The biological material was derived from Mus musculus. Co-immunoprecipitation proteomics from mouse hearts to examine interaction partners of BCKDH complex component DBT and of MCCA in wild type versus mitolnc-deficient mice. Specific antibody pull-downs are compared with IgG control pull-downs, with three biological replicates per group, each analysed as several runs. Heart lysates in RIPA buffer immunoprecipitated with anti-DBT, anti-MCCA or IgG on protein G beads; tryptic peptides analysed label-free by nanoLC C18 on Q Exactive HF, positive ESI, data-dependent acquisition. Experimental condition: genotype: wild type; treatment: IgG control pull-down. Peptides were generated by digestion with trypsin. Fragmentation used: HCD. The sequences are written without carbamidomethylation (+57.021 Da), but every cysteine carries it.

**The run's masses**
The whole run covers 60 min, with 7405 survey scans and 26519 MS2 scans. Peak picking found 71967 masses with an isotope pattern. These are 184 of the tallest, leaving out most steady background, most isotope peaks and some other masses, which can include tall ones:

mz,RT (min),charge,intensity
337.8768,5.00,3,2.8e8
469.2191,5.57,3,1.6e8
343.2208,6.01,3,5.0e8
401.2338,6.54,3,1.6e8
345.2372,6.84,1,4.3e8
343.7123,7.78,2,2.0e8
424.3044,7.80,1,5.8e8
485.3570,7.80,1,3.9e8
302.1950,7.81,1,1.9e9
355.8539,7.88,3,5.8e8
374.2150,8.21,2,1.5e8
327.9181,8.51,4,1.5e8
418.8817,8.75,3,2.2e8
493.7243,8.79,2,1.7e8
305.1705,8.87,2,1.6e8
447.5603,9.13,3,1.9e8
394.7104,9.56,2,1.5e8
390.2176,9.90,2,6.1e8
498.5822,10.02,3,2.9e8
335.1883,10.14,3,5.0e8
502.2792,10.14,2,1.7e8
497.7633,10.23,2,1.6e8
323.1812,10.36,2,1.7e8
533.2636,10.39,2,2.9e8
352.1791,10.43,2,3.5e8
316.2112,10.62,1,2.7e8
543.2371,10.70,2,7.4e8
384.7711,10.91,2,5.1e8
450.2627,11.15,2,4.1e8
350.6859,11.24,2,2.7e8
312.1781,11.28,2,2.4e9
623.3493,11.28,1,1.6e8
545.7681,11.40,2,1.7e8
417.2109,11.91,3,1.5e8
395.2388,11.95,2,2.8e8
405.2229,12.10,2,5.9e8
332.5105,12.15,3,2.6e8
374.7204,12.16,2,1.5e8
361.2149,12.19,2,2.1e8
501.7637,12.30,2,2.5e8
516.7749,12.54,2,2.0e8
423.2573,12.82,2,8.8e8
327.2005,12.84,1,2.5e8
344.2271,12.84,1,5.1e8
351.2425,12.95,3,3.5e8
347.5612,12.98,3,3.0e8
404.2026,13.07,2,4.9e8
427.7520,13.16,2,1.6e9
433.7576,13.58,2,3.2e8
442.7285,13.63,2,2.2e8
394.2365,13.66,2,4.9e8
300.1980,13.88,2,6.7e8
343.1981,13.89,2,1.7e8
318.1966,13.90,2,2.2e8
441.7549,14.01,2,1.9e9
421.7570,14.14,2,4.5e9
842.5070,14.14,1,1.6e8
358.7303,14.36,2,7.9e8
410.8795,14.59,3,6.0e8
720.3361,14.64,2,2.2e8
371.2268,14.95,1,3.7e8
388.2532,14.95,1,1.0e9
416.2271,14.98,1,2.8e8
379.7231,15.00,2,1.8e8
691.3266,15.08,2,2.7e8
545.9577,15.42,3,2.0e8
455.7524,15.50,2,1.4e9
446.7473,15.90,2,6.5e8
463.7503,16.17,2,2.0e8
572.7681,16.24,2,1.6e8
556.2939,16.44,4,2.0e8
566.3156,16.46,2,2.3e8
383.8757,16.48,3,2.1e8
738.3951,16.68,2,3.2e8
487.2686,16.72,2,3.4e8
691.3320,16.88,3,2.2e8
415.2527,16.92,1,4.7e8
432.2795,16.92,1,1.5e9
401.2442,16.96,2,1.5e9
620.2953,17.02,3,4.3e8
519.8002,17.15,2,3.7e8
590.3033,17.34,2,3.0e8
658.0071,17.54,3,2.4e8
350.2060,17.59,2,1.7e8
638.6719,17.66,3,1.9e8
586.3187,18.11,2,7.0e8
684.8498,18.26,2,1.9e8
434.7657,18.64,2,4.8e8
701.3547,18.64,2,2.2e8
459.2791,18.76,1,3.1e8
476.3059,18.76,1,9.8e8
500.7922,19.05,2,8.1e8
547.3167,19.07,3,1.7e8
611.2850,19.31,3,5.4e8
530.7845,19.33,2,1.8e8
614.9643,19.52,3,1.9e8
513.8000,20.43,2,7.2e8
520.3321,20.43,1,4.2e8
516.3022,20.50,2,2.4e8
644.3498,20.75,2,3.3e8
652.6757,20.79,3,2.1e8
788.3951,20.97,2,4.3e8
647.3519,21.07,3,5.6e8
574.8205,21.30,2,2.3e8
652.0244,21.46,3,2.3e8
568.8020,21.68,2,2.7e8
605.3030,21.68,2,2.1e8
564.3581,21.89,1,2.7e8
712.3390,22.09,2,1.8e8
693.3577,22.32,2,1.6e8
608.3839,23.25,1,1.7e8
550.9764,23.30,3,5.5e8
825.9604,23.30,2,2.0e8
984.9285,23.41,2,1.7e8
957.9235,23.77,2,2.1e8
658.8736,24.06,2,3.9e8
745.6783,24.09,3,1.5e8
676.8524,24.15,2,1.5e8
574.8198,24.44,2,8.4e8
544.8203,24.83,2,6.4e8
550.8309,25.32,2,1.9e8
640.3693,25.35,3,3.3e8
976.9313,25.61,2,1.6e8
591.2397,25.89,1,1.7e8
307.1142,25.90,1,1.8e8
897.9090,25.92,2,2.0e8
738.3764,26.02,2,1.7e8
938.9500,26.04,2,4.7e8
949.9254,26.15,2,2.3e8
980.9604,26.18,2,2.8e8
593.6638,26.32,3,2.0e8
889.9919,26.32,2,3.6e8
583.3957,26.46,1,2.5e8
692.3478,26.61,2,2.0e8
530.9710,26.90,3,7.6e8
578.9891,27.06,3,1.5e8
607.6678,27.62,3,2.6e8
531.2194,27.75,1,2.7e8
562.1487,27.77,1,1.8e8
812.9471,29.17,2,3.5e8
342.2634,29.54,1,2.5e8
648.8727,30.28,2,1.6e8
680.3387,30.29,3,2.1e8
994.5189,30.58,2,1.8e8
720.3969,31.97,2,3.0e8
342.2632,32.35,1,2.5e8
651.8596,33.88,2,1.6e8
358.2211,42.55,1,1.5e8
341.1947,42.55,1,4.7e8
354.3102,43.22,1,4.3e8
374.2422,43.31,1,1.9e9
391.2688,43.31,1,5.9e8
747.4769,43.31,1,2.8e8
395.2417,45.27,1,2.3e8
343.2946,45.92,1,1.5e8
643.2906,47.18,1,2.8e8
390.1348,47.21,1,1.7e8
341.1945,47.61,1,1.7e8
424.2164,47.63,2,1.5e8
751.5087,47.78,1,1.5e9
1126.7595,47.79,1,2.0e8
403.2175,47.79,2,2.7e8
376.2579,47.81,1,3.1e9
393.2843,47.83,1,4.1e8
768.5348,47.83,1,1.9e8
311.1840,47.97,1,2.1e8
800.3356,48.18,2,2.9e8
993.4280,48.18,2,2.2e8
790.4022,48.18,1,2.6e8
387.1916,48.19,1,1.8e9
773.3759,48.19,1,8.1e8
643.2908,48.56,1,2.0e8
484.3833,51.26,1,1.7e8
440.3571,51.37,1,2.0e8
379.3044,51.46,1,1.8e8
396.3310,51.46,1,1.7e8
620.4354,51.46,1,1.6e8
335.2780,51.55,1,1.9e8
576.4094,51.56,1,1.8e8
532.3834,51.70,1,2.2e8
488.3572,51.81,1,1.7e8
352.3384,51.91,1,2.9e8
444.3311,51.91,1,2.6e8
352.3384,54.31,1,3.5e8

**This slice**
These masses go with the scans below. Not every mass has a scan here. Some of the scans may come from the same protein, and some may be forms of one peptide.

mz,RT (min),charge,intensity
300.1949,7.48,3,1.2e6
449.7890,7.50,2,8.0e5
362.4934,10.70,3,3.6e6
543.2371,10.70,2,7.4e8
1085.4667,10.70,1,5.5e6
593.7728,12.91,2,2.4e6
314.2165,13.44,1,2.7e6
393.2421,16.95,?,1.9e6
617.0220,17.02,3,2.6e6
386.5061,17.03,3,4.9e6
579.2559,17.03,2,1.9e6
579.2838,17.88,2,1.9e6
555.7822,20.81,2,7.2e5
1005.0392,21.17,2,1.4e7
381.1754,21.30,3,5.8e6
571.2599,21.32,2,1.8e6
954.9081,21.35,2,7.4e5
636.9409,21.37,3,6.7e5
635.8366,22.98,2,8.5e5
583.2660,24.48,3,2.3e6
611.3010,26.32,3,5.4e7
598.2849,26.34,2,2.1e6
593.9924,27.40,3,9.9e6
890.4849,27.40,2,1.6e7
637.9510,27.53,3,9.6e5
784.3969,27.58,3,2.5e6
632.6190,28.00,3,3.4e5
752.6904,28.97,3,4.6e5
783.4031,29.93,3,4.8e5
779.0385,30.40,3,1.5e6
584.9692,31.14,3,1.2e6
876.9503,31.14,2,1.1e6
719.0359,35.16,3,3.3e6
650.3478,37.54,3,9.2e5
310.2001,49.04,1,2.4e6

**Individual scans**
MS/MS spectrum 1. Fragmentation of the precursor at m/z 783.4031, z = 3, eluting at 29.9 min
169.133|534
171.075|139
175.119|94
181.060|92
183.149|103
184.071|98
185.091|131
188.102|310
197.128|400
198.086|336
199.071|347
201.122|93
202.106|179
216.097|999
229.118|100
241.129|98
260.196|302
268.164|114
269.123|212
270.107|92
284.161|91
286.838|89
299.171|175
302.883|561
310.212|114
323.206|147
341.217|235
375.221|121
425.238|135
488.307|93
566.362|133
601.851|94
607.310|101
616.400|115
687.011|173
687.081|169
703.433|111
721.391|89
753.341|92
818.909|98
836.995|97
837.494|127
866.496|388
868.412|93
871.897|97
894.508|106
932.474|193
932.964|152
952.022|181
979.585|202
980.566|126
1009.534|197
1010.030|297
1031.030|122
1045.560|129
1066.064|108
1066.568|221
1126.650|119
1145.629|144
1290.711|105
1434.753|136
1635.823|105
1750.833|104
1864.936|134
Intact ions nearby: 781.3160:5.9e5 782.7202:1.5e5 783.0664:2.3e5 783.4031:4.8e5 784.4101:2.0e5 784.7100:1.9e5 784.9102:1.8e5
Interpreted peaks: y2 = 260.196, y3 = 375.221, y4 = 488.307, y5 = 616.400, y6 = 703.433, y7 = 866.496, y8 = 979.585, y9 = 1126.650, y14 = 1635.823, y15 = 1750.833, y16++ = 932.474, y19++ = 1066.064, y7-NH3++ = 425.238, b2-H2O = 199.071, b3-H2O = 270.107, int(APV) = 268.164, int(PVL) = 310.212, y19++ isotope = 1066.568
Possible identities:
  DTAPVLDSDGSYFIYSKLDIK at M+1	0.90
Source protein: a variant or close relative of Immunoglobulin heavy constant gamma 2B (Ighg2b, P01867)

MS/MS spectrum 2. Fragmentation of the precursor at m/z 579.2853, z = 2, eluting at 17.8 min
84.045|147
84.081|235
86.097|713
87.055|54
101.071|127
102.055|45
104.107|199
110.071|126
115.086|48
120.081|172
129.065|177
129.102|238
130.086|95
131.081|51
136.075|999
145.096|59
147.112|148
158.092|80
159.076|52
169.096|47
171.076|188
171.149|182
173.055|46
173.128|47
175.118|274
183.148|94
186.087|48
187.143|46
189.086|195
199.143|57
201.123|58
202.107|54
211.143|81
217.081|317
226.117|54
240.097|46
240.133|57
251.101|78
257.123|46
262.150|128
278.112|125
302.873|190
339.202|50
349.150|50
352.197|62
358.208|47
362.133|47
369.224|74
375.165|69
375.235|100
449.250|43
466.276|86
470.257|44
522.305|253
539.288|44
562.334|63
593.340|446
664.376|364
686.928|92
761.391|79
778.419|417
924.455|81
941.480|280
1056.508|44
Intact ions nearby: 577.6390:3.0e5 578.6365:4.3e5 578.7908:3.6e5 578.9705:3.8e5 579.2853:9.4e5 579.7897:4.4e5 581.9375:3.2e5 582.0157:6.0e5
Interpreted peaks: y1 = 175.118, y2 = 262.150, y3 = 375.235, y4 = 522.305, y5 = 593.340, y6 = 664.376, y7 = 778.419, y8 = 941.480, y9 = 1056.508, b2 = 217.081, y1-NH3 = 158.092, y3-NH3 = 358.208, y7-NH3 = 761.391, y8-NH3 = 924.455, b3-H2O = 362.133, a2 = 189.086, int(IS-CO) = 173.128, int(NA) = 186.087, int(IS) = 201.123, int(NAA) = 257.123, int(YN) = 278.112, int(YNA) = 349.150, imm. L/I = 86.097, imm. N = 87.055, imm. F = 120.081, imm. Y = 136.075
Possible identities:
  TDYNAAFISR	0.99
Source protein: Immunoglobulin heavy variable 2-4 (Ighv2-4, P01821)

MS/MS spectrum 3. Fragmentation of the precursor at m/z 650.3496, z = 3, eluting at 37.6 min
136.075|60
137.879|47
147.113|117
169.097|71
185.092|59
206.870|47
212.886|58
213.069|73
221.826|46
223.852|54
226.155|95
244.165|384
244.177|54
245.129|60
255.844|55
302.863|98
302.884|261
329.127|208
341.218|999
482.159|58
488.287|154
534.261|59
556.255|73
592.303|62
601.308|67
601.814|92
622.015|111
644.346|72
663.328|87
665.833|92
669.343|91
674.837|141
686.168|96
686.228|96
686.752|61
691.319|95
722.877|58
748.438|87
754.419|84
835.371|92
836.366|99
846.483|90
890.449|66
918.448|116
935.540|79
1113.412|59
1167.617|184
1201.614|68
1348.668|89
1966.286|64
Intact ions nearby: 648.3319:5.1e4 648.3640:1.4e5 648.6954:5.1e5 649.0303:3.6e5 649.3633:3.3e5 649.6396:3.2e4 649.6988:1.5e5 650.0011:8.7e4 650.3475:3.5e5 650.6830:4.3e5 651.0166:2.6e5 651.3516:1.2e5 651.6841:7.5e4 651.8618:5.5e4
Interpreted peaks: none
Possible identities: not identified

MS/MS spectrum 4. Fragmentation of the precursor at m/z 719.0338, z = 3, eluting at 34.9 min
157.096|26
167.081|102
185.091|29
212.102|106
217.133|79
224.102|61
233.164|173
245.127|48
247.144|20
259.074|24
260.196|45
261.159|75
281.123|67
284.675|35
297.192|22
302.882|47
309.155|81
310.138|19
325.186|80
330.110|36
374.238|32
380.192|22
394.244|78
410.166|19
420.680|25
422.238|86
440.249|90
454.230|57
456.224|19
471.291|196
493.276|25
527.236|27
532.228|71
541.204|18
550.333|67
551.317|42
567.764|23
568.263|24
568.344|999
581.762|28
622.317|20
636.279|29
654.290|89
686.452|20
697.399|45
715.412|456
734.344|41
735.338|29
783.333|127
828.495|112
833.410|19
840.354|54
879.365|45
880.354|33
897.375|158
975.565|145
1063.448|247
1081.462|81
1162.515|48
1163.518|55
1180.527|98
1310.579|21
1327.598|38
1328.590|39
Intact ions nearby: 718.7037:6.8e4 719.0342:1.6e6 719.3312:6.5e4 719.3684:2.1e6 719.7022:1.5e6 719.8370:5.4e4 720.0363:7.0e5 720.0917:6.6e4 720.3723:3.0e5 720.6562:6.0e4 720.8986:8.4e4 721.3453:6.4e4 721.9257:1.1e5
Interpreted peaks: y2 = 260.196, y3 = 374.238, y4 = 471.291, y5 = 568.344, y5++ = 284.675, y6 = 715.412, y7 = 828.495, y8 = 975.565, b5 = 541.204, b6 = 654.290, b7 = 783.333, b8 = 840.354, b9 = 897.375, b11 = 1081.462, b12 = 1180.527, b13 = 1327.598, y5-NH3 = 551.317, b6-H2O = 636.279, b9-H2O = 879.365, b9-NH3 = 880.354, b11-H2O = 1063.448, b12-H2O = 1162.515, b13-NH3 = 1310.579, int(PS-CO) = 157.096, int(PS-H2O) = 167.081, int(PS) = 185.091, int(PN) = 212.102, int(FP-CO) = 217.133, int(FI-CO) = 233.164, int(FP) = 245.127, int(VF) = 247.144, int(FI) = 261.159, int(PPN) = 309.155, int(PNI) = 325.186, int(PPNI) = 422.238, int(FPPN) = 456.224, b12-H2O isotope = 1163.518, b13 isotope = 1328.590
Possible identities:
  CPAPN(+0.98)LEGGPSVFIFPPNIK	0.35
Source protein: Immunoglobulin heavy constant gamma 2B (Ighg2b, P01867), if the peptide is right

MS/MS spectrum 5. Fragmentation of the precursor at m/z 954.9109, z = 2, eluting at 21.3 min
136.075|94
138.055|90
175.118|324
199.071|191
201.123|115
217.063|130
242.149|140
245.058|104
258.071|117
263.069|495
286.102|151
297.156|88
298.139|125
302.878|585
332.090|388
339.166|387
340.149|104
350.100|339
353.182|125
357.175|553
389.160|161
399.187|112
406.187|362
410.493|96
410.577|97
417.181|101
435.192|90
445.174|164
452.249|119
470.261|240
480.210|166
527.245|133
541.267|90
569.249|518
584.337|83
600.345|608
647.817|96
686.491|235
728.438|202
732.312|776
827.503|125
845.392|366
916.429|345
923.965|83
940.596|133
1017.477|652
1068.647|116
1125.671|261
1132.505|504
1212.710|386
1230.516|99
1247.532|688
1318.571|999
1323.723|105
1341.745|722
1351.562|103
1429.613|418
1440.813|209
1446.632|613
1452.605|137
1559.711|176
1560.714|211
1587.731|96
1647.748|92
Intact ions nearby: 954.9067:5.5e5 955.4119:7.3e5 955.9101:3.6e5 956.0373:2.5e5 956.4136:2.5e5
Interpreted peaks: y1 = 175.118, y3 = 406.187, y4 = 569.249, y5 = 732.312, y6 = 845.392, y7 = 916.429, y8 = 1017.477, y9 = 1132.505, y10 = 1247.532, y11 = 1318.571, y12 = 1446.632, y13 = 1559.711, b2 = 263.069, b3 = 350.100, y3-NH3 = 389.160, y10-NH3 = 1230.516, y12-NH3 = 1429.613, b2-CH4SO = 199.071, b2-H2O = 245.058, b3-CH4SO = 286.102, b3-H2O = 332.090, b4-CH4SO = 399.187, b4-H2O = 445.174, b5-CH4SO = 527.245, int(SL) = 201.123, int(LQ) = 242.149, imm. Y = 136.075, y13 isotope = 1560.714
Possible identities:
  M(+15.99)N(+0.98)SLQADDTAIYYCAR	0.99
Source protein: a variant or close relative of Immunoglobulin heavy variable 2-4 (Ighv2-4, P01821)

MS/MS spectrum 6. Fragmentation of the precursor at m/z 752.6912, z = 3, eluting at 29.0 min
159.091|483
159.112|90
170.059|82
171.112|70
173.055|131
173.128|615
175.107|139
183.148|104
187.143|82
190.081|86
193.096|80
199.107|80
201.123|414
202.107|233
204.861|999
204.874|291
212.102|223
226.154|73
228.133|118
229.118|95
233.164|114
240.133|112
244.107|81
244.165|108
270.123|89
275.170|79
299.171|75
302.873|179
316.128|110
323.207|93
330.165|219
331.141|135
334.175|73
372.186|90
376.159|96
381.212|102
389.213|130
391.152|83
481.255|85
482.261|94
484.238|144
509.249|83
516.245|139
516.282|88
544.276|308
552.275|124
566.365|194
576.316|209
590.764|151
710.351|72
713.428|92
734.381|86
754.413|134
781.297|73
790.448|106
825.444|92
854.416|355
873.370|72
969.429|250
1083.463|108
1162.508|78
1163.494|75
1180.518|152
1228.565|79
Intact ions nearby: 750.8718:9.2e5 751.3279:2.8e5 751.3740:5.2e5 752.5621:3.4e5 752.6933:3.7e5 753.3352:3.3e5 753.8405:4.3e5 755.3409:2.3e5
Interpreted peaks: y2 = 275.170, y3 = 389.213, y4 = 552.275, y9 = 969.429, y10 = 1083.463, y11 = 1180.518, y11++ = 590.764, b2 = 201.123, b3 = 330.165, b4 = 516.245, y3-NH3 = 372.186, y11-H2O = 1162.508, y11-NH3 = 1163.494, a2 = 173.128, int(IGY) = 334.175, imm. W = 159.091
Possible identities:
  SLEWIGYINPNN(+0.98)GGTSYNQK	0.90
Source protein: Immunoglobulin heavy variable 1-22 (Ighv1-22, A0A075B5U7)

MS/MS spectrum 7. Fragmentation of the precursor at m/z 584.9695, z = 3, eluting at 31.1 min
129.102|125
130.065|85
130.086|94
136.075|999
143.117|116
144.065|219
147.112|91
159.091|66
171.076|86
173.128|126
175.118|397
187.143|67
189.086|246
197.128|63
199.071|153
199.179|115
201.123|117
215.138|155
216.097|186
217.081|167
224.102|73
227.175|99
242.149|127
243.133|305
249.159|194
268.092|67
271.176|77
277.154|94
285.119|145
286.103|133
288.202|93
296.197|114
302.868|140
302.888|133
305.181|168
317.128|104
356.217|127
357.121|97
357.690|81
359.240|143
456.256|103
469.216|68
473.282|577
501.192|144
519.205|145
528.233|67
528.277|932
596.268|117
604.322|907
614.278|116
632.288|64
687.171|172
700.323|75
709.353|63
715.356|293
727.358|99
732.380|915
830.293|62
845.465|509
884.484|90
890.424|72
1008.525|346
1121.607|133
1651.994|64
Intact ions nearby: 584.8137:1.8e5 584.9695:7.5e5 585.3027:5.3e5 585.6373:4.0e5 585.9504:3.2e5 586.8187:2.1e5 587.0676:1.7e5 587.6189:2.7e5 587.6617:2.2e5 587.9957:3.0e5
Interpreted peaks: y1 = 175.118, y2 = 288.202, y3 = 359.240, y4 = 473.282, y5 = 604.322, y6 = 732.380, y7 = 845.465, y8 = 1008.525, y9 = 1121.607, b2 = 217.081, b5 = 519.205, b6 = 632.288, y2-NH3 = 271.176, y4-NH3 = 456.256, y6-NH3 = 715.356, b2-H2O = 199.071, b3-H2O = 286.103, b5-H2O = 501.192, b6-H2O = 614.278, b7-H2O = 727.358, b8-H2O = 890.424, a2 = 189.086, int(SI-CO) = 173.128, int(IL-CO) = 199.179, int(SI) = 201.123, int(SQ) = 216.097, int(IL) = 227.175, int(LQ) = 242.149, int(LY-CO) = 249.159, int(LY) = 277.154, int(MNA) = 317.128, imm. Y = 136.075
Possible identities:
  DTSQSILYLQMNALR	0.99
Source protein: Ig heavy chain V regions TEPC 15/S107/HPCM1/HPCM2/HPCM3 (P01787)

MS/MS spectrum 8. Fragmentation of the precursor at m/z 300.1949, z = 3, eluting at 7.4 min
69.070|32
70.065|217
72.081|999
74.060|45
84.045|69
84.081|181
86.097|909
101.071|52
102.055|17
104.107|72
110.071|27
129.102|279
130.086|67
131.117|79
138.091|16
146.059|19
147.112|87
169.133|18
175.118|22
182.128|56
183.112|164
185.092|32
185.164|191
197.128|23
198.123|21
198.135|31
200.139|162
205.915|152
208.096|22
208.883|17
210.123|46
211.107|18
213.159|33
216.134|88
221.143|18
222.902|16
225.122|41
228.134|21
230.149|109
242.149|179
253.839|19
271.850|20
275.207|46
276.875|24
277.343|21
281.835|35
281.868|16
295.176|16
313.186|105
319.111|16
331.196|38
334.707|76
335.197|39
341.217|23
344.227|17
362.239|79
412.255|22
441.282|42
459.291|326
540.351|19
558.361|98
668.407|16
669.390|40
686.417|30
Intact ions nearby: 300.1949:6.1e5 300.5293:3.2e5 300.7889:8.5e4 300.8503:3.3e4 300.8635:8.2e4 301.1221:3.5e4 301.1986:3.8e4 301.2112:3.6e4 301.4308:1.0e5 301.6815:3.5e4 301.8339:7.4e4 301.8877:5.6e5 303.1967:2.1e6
Interpreted peaks: y1 = 147.112, y1++ = 74.060, y2 = 275.207, y3 = 362.239, y4 = 459.291, y4++ = 230.149, y5 = 558.361, y6 = 686.417, b2 = 213.159, b3 = 341.217, y1-H2O = 129.102, y1-NH3 = 130.086, y3-H2O = 344.227, y4-H2O = 441.282, y4-H2O++ = 221.143, y5-H2O = 540.351, y6-H2O = 668.407, y6-NH3 = 669.390, y6-H2O++ = 334.707, y6-NH3++ = 335.197, a2 = 185.164, int(VP-CO) = 169.133, int(PS) = 185.092, int(VP) = 197.128, int(SK-H2O) = 198.123, int(QV-CO) = 200.139, int(SK) = 216.134, int(QV) = 228.134, int(IQ) = 242.149, int(PSK-H2O) = 295.176, int(PSK) = 313.186, int(VPSK) = 412.255, imm. P = 70.065, imm. V = 72.081, imm. Q-NH3 = 84.045, imm. K-NH3 = 84.081, imm. L/I = 86.097, imm. Q = 101.071
Possible identities:
  VIQVPSKK	0.99
Source protein: Methanethiol oxidase (Selenbp1, P17563) (or a close relative)

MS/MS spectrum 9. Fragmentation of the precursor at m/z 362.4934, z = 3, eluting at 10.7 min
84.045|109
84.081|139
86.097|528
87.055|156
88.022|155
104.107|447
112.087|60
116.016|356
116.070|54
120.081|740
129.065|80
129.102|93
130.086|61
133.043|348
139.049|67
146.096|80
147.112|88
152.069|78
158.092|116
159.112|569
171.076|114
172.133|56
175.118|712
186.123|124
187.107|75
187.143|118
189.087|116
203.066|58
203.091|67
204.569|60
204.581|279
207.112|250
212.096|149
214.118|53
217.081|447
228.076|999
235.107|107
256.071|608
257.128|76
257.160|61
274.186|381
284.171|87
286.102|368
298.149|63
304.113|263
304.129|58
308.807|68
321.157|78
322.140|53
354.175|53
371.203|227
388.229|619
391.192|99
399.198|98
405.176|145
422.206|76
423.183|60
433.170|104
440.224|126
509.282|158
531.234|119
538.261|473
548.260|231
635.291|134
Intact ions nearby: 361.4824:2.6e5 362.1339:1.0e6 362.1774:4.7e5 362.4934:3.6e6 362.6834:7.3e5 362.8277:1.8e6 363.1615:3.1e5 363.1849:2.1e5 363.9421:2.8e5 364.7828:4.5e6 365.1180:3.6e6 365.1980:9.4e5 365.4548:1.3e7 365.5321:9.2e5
Interpreted peaks: y1 = 175.118, y2 = 274.186, y3 = 388.229, y4 = 548.260, y5 = 635.291, b2 = 217.081, b3 = 304.113, y1-NH3 = 158.092, y2-NH3 = 257.160, y3-NH3 = 371.203, y4-NH3 = 531.234, b3-H2O = 286.102, b4-H2O = 433.170, a2 = 189.087, int(SFS-H2O) = 304.129, int(SFS) = 322.140, imm. N = 87.055, imm. R-NH3 = 112.087, imm. F = 120.081, imm. C(cam) = 133.043
Possible identities:
  TDSFSCNVR	0.99
Source protein: Immunoglobulin heavy constant gamma 2B (Ighg2b, P01867)

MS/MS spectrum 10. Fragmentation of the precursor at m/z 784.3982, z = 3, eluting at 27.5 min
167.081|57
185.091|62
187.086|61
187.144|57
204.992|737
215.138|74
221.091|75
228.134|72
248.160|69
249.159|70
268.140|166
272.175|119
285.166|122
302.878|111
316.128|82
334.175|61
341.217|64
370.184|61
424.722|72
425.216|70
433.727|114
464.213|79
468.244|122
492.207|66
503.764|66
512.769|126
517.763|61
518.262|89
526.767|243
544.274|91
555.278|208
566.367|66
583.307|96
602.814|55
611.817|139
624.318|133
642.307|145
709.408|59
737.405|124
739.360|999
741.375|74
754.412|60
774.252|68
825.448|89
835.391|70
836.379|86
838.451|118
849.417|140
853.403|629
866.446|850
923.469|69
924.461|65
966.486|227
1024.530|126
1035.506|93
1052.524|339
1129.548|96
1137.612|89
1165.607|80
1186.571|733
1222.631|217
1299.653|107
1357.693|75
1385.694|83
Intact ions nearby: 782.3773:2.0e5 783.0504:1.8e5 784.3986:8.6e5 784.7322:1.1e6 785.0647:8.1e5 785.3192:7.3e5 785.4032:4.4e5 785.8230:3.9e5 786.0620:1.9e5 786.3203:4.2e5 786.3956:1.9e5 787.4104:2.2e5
Interpreted peaks: y2 = 248.160, y4 = 468.244, y5 = 555.278, y6 = 642.307, y7 = 739.360, y7++ = 370.184, y8 = 853.403, y9 = 966.486, y10 = 1129.548, y11 = 1186.571, y12 = 1299.653, b2 = 285.166, b6 = 624.318, b7 = 737.405, b8 = 866.446, b8++ = 433.727, b9 = 1052.524, b9++ = 526.767, b10 = 1165.607, b10++ = 583.307, b11 = 1222.631, b11++ = 611.817, b12 = 1385.694, y8-H2O = 835.391, y8-NH3 = 836.379, b2-NH3 = 268.140, b8-NH3 = 849.417, b8-H2O++ = 424.722, b8-NH3++ = 425.216, b9-NH3 = 1035.506, b9-H2O++ = 517.763, b11-H2O++ = 602.814, b13-NH3++ = 741.375, a7 = 709.408, a8 = 838.451, a9 = 1024.530, a10 = 1137.612, a12 = 1357.693, int(PS-H2O) = 167.081, int(PS) = 185.091, int(GY) = 221.091, int(IN) = 228.134, int(EW) = 316.128, int(IGY) = 334.175, int(PSSGY) = 492.207
Possible identities:
  QRPGQGLEWIGYINPSSGYTK	0.99
Source protein: IgM heavy chain VDJ region (X5J574)

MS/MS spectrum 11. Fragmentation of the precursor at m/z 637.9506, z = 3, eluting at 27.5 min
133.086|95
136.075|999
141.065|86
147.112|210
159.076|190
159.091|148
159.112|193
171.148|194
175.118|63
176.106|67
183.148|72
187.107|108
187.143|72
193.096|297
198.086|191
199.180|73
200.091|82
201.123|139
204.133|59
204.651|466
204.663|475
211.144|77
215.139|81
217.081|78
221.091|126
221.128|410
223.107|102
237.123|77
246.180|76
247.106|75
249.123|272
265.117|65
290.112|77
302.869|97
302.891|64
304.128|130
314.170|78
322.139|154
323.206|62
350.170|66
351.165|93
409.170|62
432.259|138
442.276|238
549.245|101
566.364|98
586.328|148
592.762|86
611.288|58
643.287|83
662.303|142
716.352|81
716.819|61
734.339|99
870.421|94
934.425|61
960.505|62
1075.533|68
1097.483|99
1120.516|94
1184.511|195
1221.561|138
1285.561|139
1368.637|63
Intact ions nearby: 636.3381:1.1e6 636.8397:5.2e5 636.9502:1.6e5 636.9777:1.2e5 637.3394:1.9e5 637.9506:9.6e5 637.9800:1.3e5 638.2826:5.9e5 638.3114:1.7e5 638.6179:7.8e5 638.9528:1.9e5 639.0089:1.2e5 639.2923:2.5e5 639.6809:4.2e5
Interpreted peaks: y1 = 147.112, y2 = 246.180, y3 = 432.259, y5 = 716.352, y6 = 934.425, y7 = 1097.483, y7++ = 549.245, y8 = 1184.511, y8++ = 592.762, y9 = 1285.561, y9++ = 643.287, y10++ = 716.819, b2 = 159.076, y5-NH3++ = 350.170, y6-CH4SO = 870.421, y8-CH4SO = 1120.516, y9-CH4SO = 1221.561, y9-CH4SO++ = 611.288, y10-CH4SO = 1368.637, b2-H2O = 141.065, b3-H2O = 198.086, int(GYT-H2O) = 304.128, int(GYT) = 322.139, int(SGYT) = 409.170, imm. Y = 136.075, imm. W = 159.091
Possible identities:
  ASGYTFTSYW(+31.99)M(+15.99)HWVK	0.90
Source protein: Ig heavy chain V region 1-72 (Ighv1-72, P06328) (or a close relative)

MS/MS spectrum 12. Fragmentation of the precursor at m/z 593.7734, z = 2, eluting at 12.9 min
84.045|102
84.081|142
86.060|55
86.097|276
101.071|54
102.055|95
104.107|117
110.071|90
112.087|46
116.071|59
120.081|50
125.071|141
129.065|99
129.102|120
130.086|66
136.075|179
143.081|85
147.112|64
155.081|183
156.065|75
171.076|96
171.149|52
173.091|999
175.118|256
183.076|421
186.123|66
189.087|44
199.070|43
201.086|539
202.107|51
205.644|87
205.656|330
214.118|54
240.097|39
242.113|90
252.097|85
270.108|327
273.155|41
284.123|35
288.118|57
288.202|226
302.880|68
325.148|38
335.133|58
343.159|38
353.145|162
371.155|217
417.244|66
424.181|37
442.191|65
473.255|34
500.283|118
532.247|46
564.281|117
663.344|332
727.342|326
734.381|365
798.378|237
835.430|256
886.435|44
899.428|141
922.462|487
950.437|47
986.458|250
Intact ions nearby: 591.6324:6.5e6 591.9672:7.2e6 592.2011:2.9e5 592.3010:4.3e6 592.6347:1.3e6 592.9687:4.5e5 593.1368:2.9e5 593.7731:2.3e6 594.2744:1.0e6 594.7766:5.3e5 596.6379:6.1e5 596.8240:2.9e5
Interpreted peaks: y1 = 175.118, y2 = 288.202, y3 = 417.244, y4 = 564.281, y5 = 727.342, y6 = 798.378, y7 = 899.428, y8 = 986.458, b2 = 201.086, b3 = 288.118, y4-CH4SO = 500.283, y5-CH4SO = 663.344, y6-CH4SO = 734.381, y7-CH4SO = 835.430, y8-CH4SO = 922.462, b2-H2O = 183.076, b3-H2O = 270.108, b4-H2O = 371.155, b5-H2O = 442.191, a1 = 86.060, a2 = 173.091, int(ST-H2O) = 171.076, int(ST) = 189.087, imm. E-H2O = 84.045, imm. L/I = 86.097, imm. E = 102.055, imm. R-NH3 = 112.087, imm. Y = 136.075
Possible identities:
  (+26.02)-SSSTAYM(+15.99)ELR	0.85
Source protein: Igh protein (Igh, Q6PJA7)

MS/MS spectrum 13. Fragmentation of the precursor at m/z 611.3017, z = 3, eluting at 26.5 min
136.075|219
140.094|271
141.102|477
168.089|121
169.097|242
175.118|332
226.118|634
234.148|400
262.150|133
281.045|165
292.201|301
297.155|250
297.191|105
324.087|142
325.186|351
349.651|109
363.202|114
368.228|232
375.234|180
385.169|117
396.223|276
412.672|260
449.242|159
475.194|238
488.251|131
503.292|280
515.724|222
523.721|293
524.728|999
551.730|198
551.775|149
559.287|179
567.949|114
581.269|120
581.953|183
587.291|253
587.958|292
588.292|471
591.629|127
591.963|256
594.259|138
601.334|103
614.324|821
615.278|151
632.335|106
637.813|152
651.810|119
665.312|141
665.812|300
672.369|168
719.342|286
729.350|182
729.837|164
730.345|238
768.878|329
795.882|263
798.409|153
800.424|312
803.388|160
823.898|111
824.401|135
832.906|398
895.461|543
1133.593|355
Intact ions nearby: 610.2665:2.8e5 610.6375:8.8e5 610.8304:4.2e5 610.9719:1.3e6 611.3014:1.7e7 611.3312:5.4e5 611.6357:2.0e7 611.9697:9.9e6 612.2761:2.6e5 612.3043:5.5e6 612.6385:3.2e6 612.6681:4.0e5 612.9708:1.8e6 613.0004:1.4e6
Interpreted peaks: none
Possible identities: unassigned

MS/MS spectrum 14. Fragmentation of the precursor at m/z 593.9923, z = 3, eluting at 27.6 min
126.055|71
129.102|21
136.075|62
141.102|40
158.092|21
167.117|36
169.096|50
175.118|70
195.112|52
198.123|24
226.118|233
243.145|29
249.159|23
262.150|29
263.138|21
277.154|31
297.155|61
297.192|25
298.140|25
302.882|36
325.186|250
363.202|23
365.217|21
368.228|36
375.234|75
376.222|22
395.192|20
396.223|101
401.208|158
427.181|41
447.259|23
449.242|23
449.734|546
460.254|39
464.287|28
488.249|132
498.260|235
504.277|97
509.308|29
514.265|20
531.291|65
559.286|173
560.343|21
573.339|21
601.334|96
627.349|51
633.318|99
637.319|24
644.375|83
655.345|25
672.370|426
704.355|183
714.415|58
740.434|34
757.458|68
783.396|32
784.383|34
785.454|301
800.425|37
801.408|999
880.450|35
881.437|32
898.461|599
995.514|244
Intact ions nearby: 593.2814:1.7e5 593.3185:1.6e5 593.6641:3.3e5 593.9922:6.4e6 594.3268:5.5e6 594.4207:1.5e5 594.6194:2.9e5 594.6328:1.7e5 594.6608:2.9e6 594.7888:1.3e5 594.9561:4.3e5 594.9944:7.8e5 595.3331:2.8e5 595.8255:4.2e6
Interpreted peaks: y1 = 175.118, y2 = 262.150, y3 = 375.234, y4 = 504.277, y5 = 633.318, y6 = 704.355, y7 = 801.408, y7++ = 401.208, y8 = 898.461, y8++ = 449.734, y9 = 995.514, y9++ = 498.260, b2 = 169.096, b3 = 297.155, b4 = 396.223, b5 = 559.286, b6 = 672.370, b7 = 785.454, y1-NH3 = 158.092, y7-H2O = 783.396, y7-NH3 = 784.383, y8-H2O = 880.450, y8-NH3 = 881.437, b6-NH3 = 655.345, a2 = 141.102, a4 = 368.228, a5 = 531.291, a6 = 644.375, a7 = 757.458, int(PP-CO) = 167.117, int(PP) = 195.112, int(PQ-CO) = 198.123, int(PQ) = 226.118, int(YI-CO) = 249.159, int(VY) = 263.138, int(YI) = 277.154, int(PAE) = 298.140, int(PQV) = 325.186, int(PPPA) = 363.202, int(VYI) = 376.222, int(PPAE) = 395.192, int(PAEQ(+0.98)) = 427.181, int(PQVY) = 488.249, int(PQVYI) = 601.334, int(PPAEQ(+0.98)L) = 637.319, int(PQVYIL) = 714.415, imm. Y = 136.075
Possible identities:
  APQVYILPPPAEQ(+0.98)LSR	0.98
Source protein: Immunoglobulin heavy constant gamma 2B (Ighg2b, P01867)

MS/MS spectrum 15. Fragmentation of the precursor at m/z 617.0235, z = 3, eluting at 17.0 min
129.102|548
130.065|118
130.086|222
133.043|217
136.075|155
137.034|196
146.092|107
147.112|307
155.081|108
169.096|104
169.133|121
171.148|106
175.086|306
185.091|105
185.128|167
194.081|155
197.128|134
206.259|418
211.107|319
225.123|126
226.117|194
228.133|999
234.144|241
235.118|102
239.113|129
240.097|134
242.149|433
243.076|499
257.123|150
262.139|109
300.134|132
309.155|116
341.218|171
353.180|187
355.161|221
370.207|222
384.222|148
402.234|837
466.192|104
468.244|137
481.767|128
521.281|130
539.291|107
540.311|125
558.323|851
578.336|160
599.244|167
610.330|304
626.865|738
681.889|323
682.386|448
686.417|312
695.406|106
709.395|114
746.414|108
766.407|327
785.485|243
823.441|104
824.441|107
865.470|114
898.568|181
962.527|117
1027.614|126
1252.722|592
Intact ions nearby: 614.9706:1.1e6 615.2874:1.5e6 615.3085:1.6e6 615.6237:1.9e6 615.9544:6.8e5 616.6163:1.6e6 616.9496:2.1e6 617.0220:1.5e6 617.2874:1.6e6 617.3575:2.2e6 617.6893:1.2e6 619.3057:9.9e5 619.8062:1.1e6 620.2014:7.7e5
Interpreted peaks: y1 = 147.112, y6 = 558.323, y7 = 686.417, y8 = 785.485, y9 = 898.568, y10 = 1027.614, y12++ = 578.336, y13 = 1252.722, y13++ = 626.865, b2 = 228.133, b3 = 341.218, y1-H2O = 129.102, y1-NH3 = 130.086, y6-H2O = 540.311, y14-H2O++ = 681.889, y14-NH3++ = 682.386, y15-NH3++ = 746.414, b2-NH3 = 211.107, int(PG) = 155.081, int(QP) = 226.117, int(QL) = 242.149, int(QQ) = 257.123, int(PGAE) = 355.161, int(QLQ) = 370.207, int(PGAEL) = 468.244
Possible identities:
  VQLQQPGAELVKPGASVK	0.99
Source protein: Ig heavy chain V region 1-72 (Ighv1-72, P06328) (or a close relative)

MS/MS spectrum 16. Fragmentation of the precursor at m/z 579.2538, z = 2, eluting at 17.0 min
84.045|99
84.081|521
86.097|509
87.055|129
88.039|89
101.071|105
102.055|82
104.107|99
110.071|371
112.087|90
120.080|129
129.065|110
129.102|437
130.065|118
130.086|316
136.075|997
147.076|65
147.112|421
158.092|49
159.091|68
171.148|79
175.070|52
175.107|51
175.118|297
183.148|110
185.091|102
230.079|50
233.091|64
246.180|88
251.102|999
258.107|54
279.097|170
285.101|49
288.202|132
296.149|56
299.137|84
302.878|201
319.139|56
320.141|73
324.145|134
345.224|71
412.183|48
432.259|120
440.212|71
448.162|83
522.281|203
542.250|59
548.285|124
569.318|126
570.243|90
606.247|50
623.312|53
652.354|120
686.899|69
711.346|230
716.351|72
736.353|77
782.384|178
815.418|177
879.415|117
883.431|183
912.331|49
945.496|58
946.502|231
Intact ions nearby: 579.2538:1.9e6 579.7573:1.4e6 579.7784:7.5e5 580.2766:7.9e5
Interpreted peaks: y1 = 147.112, y2 = 246.180, y3 = 432.259, y4 = 569.318, y5 = 716.351, y6 = 879.415, y6++ = 440.212, b2 = 279.097, b6 = 912.331, y1-H2O = 129.102, y1-NH3 = 130.086, y5-CH4SO = 652.354, y6-CH4SO = 815.418, a1 = 88.039, a2 = 251.102, int(M(+15.99)H) = 285.101, int(HW-CO) = 296.149, int(HW) = 324.145, int(YM(+15.99)H) = 448.162, imm. K-NH3 = 84.081, imm. H = 110.071, imm. Y = 136.075, imm. W = 159.091
Possible identities:
  DYYM(+15.99)HWVK	0.90
Source protein: Igh protein (Igh, Q6PJA7)
Likely co-fragmented peptide: SSTTAYMELR/2 at m/z 579.78, with b2 = 175.070, y1 = 175.118, y2 = 288.202, y4 = 548.285, y5 = 711.346, y6 = 782.384, y7 = 883.431

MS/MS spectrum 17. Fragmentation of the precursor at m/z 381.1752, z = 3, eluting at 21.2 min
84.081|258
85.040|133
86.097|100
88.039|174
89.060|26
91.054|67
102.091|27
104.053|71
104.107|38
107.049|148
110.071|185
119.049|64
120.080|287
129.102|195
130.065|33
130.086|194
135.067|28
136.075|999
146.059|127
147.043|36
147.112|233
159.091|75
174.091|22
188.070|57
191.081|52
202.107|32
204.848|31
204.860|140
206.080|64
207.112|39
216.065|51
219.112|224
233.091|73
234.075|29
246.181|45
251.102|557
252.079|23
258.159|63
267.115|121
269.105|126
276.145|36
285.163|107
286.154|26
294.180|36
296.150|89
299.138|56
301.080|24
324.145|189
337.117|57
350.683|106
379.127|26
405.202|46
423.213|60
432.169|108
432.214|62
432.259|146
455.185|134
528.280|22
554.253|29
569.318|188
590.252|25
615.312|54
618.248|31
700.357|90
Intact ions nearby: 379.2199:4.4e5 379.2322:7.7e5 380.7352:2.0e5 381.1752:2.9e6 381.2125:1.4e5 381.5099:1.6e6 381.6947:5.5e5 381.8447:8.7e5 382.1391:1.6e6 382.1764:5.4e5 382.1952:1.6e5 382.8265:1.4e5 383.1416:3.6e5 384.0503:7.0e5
Against scan 16, this peptide measures about 15.99 Da lighter. Shared peaks include that scan's y1, y2, y3 and y4. Moved by the same mass, divided by the ion's charge: scan 16's y5 to 700.357, y6++ to 432.214.
Interpreted peaks: y1 = 147.112, y2 = 246.181, y3 = 432.259, y4 = 569.318, y4++ = 285.163, y5 = 700.357, y5++ = 350.683, y6++ = 432.214, y1-H2O = 129.102, y1-NH3 = 130.086, a1 = 88.039, a2 = 251.102, int(WV-CO) = 258.159, int(MH) = 269.105, int(WV) = 286.154, int(HW-CO) = 296.150, int(HW) = 324.145, int(HWV) = 423.213, int(YMH) = 432.169, int(MHW) = 455.185, int(MHWV) = 554.253, int(YMHW) = 618.248, imm. K-NH3 = 84.081, imm. M = 104.053, imm. H = 110.071, imm. Y = 136.075, imm. W = 159.091
Possible identities:
  DYYMHWVK	0.99
Source protein: Igh protein (Igh, Q6PJA7)

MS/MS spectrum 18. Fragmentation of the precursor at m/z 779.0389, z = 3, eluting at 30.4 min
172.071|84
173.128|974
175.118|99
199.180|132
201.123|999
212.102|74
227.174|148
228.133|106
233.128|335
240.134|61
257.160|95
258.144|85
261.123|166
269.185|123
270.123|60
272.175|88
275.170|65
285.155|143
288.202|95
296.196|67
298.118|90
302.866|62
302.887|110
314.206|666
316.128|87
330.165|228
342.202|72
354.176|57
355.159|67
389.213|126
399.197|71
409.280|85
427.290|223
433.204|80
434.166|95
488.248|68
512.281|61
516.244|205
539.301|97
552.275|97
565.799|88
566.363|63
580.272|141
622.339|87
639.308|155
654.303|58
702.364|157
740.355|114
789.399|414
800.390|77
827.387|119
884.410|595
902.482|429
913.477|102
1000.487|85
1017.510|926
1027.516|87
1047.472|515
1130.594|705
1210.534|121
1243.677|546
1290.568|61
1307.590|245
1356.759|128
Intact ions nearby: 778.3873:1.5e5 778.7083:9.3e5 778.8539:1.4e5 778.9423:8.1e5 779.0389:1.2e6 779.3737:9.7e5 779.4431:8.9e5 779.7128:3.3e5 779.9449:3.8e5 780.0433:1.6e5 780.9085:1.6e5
Interpreted peaks: y2 = 275.170, y3 = 389.213, y4 = 552.275, y5 = 639.308, y6 = 740.355, y7 = 827.387, y8 = 884.410, y9 = 1047.472, y10 = 1210.534, y11 = 1307.590, y11++ = 654.303, b2 = 201.123, b3 = 330.165, b4 = 516.244, b7 = 800.390, b8 = 913.477, y2-H2O = 257.160, y2-NH3 = 258.144, y11-NH3 = 1290.568, a2 = 173.128, a4 = 488.248, int(IGN) = 285.155
Possible identities:
  SLEWIGNIDPYYGSTSYNQK	0.90
Source protein: a variant or close relative of Igh protein (Igh, Q6PJA7)

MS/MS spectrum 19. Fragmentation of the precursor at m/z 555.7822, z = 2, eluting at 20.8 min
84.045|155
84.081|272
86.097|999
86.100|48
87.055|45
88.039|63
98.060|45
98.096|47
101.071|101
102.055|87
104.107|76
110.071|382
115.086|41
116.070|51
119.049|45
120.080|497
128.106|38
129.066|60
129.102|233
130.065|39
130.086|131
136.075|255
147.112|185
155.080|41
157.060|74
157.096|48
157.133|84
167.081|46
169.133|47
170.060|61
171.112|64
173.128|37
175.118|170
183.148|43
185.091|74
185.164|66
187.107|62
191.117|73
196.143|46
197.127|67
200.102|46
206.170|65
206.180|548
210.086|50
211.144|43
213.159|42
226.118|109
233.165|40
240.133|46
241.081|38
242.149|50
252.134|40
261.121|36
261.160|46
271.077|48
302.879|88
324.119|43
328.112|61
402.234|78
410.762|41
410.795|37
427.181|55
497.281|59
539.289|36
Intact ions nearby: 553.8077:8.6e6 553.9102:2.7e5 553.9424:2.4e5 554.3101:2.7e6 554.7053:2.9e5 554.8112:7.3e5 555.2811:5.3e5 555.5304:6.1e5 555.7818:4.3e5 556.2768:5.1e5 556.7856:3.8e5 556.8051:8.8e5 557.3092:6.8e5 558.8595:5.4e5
Interpreted peaks: none
Possible identities: none found

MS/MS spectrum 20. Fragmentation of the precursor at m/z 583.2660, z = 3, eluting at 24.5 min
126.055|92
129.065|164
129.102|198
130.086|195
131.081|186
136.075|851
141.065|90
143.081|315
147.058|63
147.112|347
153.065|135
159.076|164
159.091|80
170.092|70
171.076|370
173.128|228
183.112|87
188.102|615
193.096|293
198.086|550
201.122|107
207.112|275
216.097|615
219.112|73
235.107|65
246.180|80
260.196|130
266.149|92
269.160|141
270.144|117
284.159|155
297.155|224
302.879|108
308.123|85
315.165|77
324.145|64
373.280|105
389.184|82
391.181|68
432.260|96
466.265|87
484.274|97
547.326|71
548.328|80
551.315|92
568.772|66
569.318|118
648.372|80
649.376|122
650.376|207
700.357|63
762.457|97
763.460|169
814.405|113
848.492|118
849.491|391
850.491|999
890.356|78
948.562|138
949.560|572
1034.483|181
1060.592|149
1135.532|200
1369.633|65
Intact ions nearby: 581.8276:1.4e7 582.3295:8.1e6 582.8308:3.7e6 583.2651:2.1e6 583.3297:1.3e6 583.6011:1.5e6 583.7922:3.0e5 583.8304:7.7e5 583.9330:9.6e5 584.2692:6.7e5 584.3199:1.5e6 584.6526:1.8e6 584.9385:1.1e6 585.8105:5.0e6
Interpreted peaks: y1 = 147.112, y2 = 246.180, y3 = 432.260, y8 = 1034.483, y9 = 1135.532, y11 = 1369.633, b2 = 159.076, b3 = 216.097, y1-H2O = 129.102, y1-NH3 = 130.086, b2-H2O = 141.065, b3-H2O = 198.086, a2 = 131.081, a3 = 188.102, int(SGY) = 308.123, imm. Y = 136.075, imm. W = 159.091
Possible identities:
  ASGYSFTGHNMYWVK	0.99
Source protein: a variant or close relative of Igh protein (Igh, Q6PJA7)

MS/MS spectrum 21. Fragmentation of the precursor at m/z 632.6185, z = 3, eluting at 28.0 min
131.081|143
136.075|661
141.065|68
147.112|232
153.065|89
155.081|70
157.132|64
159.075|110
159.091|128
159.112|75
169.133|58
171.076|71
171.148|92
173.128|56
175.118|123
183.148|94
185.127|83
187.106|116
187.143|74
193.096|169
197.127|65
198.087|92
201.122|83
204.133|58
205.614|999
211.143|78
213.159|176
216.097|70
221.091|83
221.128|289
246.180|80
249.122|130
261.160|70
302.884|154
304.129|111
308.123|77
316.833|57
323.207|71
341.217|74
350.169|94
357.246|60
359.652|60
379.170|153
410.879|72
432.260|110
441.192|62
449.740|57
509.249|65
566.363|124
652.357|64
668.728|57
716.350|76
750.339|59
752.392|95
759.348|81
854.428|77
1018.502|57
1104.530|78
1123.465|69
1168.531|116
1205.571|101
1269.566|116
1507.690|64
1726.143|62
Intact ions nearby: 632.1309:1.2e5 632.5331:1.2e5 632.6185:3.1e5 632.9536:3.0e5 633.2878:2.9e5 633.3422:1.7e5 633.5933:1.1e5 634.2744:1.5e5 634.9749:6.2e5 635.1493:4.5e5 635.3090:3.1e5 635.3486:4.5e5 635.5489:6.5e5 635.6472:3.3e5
Against scan 11, this peptide measures about 16.00 Da lighter. Shared peaks include that scan's b2, y1, y2, y3 and y5. Moved by the same mass: scan 11's y8 to 1168.531, y9 to 1269.566.
Interpreted peaks: y1 = 147.112, y2 = 246.180, y3 = 432.260, y5 = 716.350, y8 = 1168.531, y9 = 1269.566, y11++ = 759.348, b2 = 159.075, b3 = 216.097, y5-CH4SO = 652.357, y5-NH3++ = 350.169, y6-CH4SO = 854.428, y8-CH4SO = 1104.530, y9-CH4SO = 1205.571, y11-H2O++ = 750.339, b2-H2O = 141.065, b3-H2O = 198.087, a2 = 131.081, int(SGY) = 308.123, imm. Y = 136.075, imm. W = 159.091
Possible identities:
  ASGYTFTSYW(+15.99)M(+15.99)HWVK	0.70
Source protein: Ig heavy chain V region 1-72 (Ighv1-72, P06328) (or a close relative), if the peptide is right

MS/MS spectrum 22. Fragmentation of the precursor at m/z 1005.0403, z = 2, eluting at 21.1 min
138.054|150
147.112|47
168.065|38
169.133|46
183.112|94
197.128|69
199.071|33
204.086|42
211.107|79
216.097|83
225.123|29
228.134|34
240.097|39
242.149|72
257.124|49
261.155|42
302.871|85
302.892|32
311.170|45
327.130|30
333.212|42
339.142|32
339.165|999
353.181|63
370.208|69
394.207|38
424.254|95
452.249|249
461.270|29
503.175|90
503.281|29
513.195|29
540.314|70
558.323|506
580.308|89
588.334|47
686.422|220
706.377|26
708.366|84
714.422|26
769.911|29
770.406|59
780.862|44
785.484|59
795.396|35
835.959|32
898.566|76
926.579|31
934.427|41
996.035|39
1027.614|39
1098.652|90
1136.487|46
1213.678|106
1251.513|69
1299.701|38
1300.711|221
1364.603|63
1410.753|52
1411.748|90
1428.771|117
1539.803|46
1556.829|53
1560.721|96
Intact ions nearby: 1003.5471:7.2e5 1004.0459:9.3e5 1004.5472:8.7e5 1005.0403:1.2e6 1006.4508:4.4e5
Interpreted peaks: y1 = 147.112, b2 = 242.149, b3 = 370.208, b5 = 540.314, b13 = 1410.753, b2-NH3 = 225.123, b3-NH3 = 353.181, prec-NH3++ = 996.035, b13 isotope = 1411.748
Possible identities:
  QLQLGKSLEEQGVTHNVK at M+1	0.50
Source protein: NEDD8 ultimate buster 1 (Nub1, P54729), if the peptide is right

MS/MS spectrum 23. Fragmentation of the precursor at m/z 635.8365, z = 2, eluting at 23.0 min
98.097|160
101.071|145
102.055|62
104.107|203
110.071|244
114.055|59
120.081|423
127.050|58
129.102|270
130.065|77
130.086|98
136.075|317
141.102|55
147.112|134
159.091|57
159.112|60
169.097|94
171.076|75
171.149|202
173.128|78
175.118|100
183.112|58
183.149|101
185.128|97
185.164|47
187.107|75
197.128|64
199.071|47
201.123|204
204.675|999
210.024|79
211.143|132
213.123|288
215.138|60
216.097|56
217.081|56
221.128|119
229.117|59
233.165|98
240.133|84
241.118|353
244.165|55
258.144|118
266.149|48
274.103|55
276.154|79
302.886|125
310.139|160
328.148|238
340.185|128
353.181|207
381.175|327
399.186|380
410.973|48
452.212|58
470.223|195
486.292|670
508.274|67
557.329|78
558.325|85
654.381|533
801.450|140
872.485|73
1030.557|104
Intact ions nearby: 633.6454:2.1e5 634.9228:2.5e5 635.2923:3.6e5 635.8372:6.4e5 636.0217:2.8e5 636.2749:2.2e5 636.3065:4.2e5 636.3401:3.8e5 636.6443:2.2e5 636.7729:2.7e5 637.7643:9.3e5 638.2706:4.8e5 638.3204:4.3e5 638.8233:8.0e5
Interpreted peaks: none
Possible identities: unassigned

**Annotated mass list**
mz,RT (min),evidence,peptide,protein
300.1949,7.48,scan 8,VIQVPSKK,Selenbp1 (or a close relative)
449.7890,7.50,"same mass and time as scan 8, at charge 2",VIQVPSKK,Selenbp1 (or a close relative)
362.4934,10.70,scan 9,TDSFSCNVR,Ighg2b
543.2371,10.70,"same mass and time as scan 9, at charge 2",TDSFSCNVR,Ighg2b
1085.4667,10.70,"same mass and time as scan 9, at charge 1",TDSFSCNVR,Ighg2b
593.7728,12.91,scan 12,(+26.02)-SSSTAYM(+15.99)ELR,Igh
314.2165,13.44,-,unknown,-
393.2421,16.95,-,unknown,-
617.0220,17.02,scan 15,VQLQQPGAELVKPGASVK,Ighv1-72 (or a close relative)
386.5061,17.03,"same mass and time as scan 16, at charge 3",DYYM(+15.99)HWVK,Igh
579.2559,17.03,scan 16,DYYM(+15.99)HWVK,Igh
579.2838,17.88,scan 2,TDYNAAFISR,Ighv2-4
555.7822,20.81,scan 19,unknown,-
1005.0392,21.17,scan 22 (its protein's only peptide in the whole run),QLQLGKSLEEQGVTHNVK at M+1 (only a guess),"Nub1, if the peptide is right (rests on one peptide)"
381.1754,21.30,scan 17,DYYMHWVK,Igh
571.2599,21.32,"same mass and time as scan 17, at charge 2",DYYMHWVK,Igh
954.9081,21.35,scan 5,M(+15.99)N(+0.98)SLQADDTAIYYCAR,a variant or close relative of Ighv2-4
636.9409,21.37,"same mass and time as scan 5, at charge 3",M(+15.99)N(+0.98)SLQADDTAIYYCAR,a variant or close relative of Ighv2-4
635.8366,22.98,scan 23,unknown,-
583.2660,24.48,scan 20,ASGYSFTGHNMYWVK,a variant or close relative of Igh
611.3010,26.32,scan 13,unknown,-
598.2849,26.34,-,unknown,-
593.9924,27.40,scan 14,APQVYILPPPAEQ(+0.98)LSR,Ighg2b
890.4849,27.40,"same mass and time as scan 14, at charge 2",APQVYILPPPAEQ(+0.98)LSR,Ighg2b
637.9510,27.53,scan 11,ASGYTFTSYW(+31.99)M(+15.99)HWVK,Ighv1-72 (or a close relative)
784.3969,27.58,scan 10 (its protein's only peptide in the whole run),QRPGQGLEWIGYINPSSGYTK,IgM heavy chain VDJ region (X5J574) (rests on one peptide)
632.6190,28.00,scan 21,ASGYTFTSYW(+15.99)M(+15.99)HWVK (uncertain),"Ighv1-72 (or a close relative), if the peptide is right"
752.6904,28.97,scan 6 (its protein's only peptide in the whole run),SLEWIGYINPNN(+0.98)GGTSYNQK,Ighv1-22 (rests on one peptide)
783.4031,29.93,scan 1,DTAPVLDSDGSYFIYSKLDIK at M+1,a variant or close relative of Ighg2b
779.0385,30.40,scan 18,SLEWIGNIDPYYGSTSYNQK,a variant or close relative of Igh
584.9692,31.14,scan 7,DTSQSILYLQMNALR,Ig heavy chain V regions TEPC 15/S107/HPCM1/HPCM2/HPCM3 (P01787)
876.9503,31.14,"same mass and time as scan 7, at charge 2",DTSQSILYLQMNALR,Ig heavy chain V regions TEPC 15/S107/HPCM1/HPCM2/HPCM3 (P01787)
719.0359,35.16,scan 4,CPAPN(+0.98)LEGGPSVFIFPPNIK (only a guess),"Ighg2b, if the peptide is right"
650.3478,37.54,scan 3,unknown,-
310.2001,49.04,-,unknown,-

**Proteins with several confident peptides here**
- Scans 1, 9 and 14: 3 peptides of Immunoglobulin heavy constant gamma 2B (Ighg2b, P01867) or of its close relatives. Scan 4 may belong here too.
- Scans 2 and 5: 2 peptides of Immunoglobulin heavy variable 2-4 (Ighv2-4, P01821) or of its close relatives.
- Scans 11 and 15: 2 peptides of Ig heavy chain V region 1-72 (Ighv1-72, P06328). These scans cover residues 21-38 and 43-57 of its 117 residues. Each could also come from a close relative. Scan 21 may belong here too.
- Scans 12, 16, 17, 18 and 20: 4 peptides of Igh protein (Igh, Q6PJA7) or of its close relatives.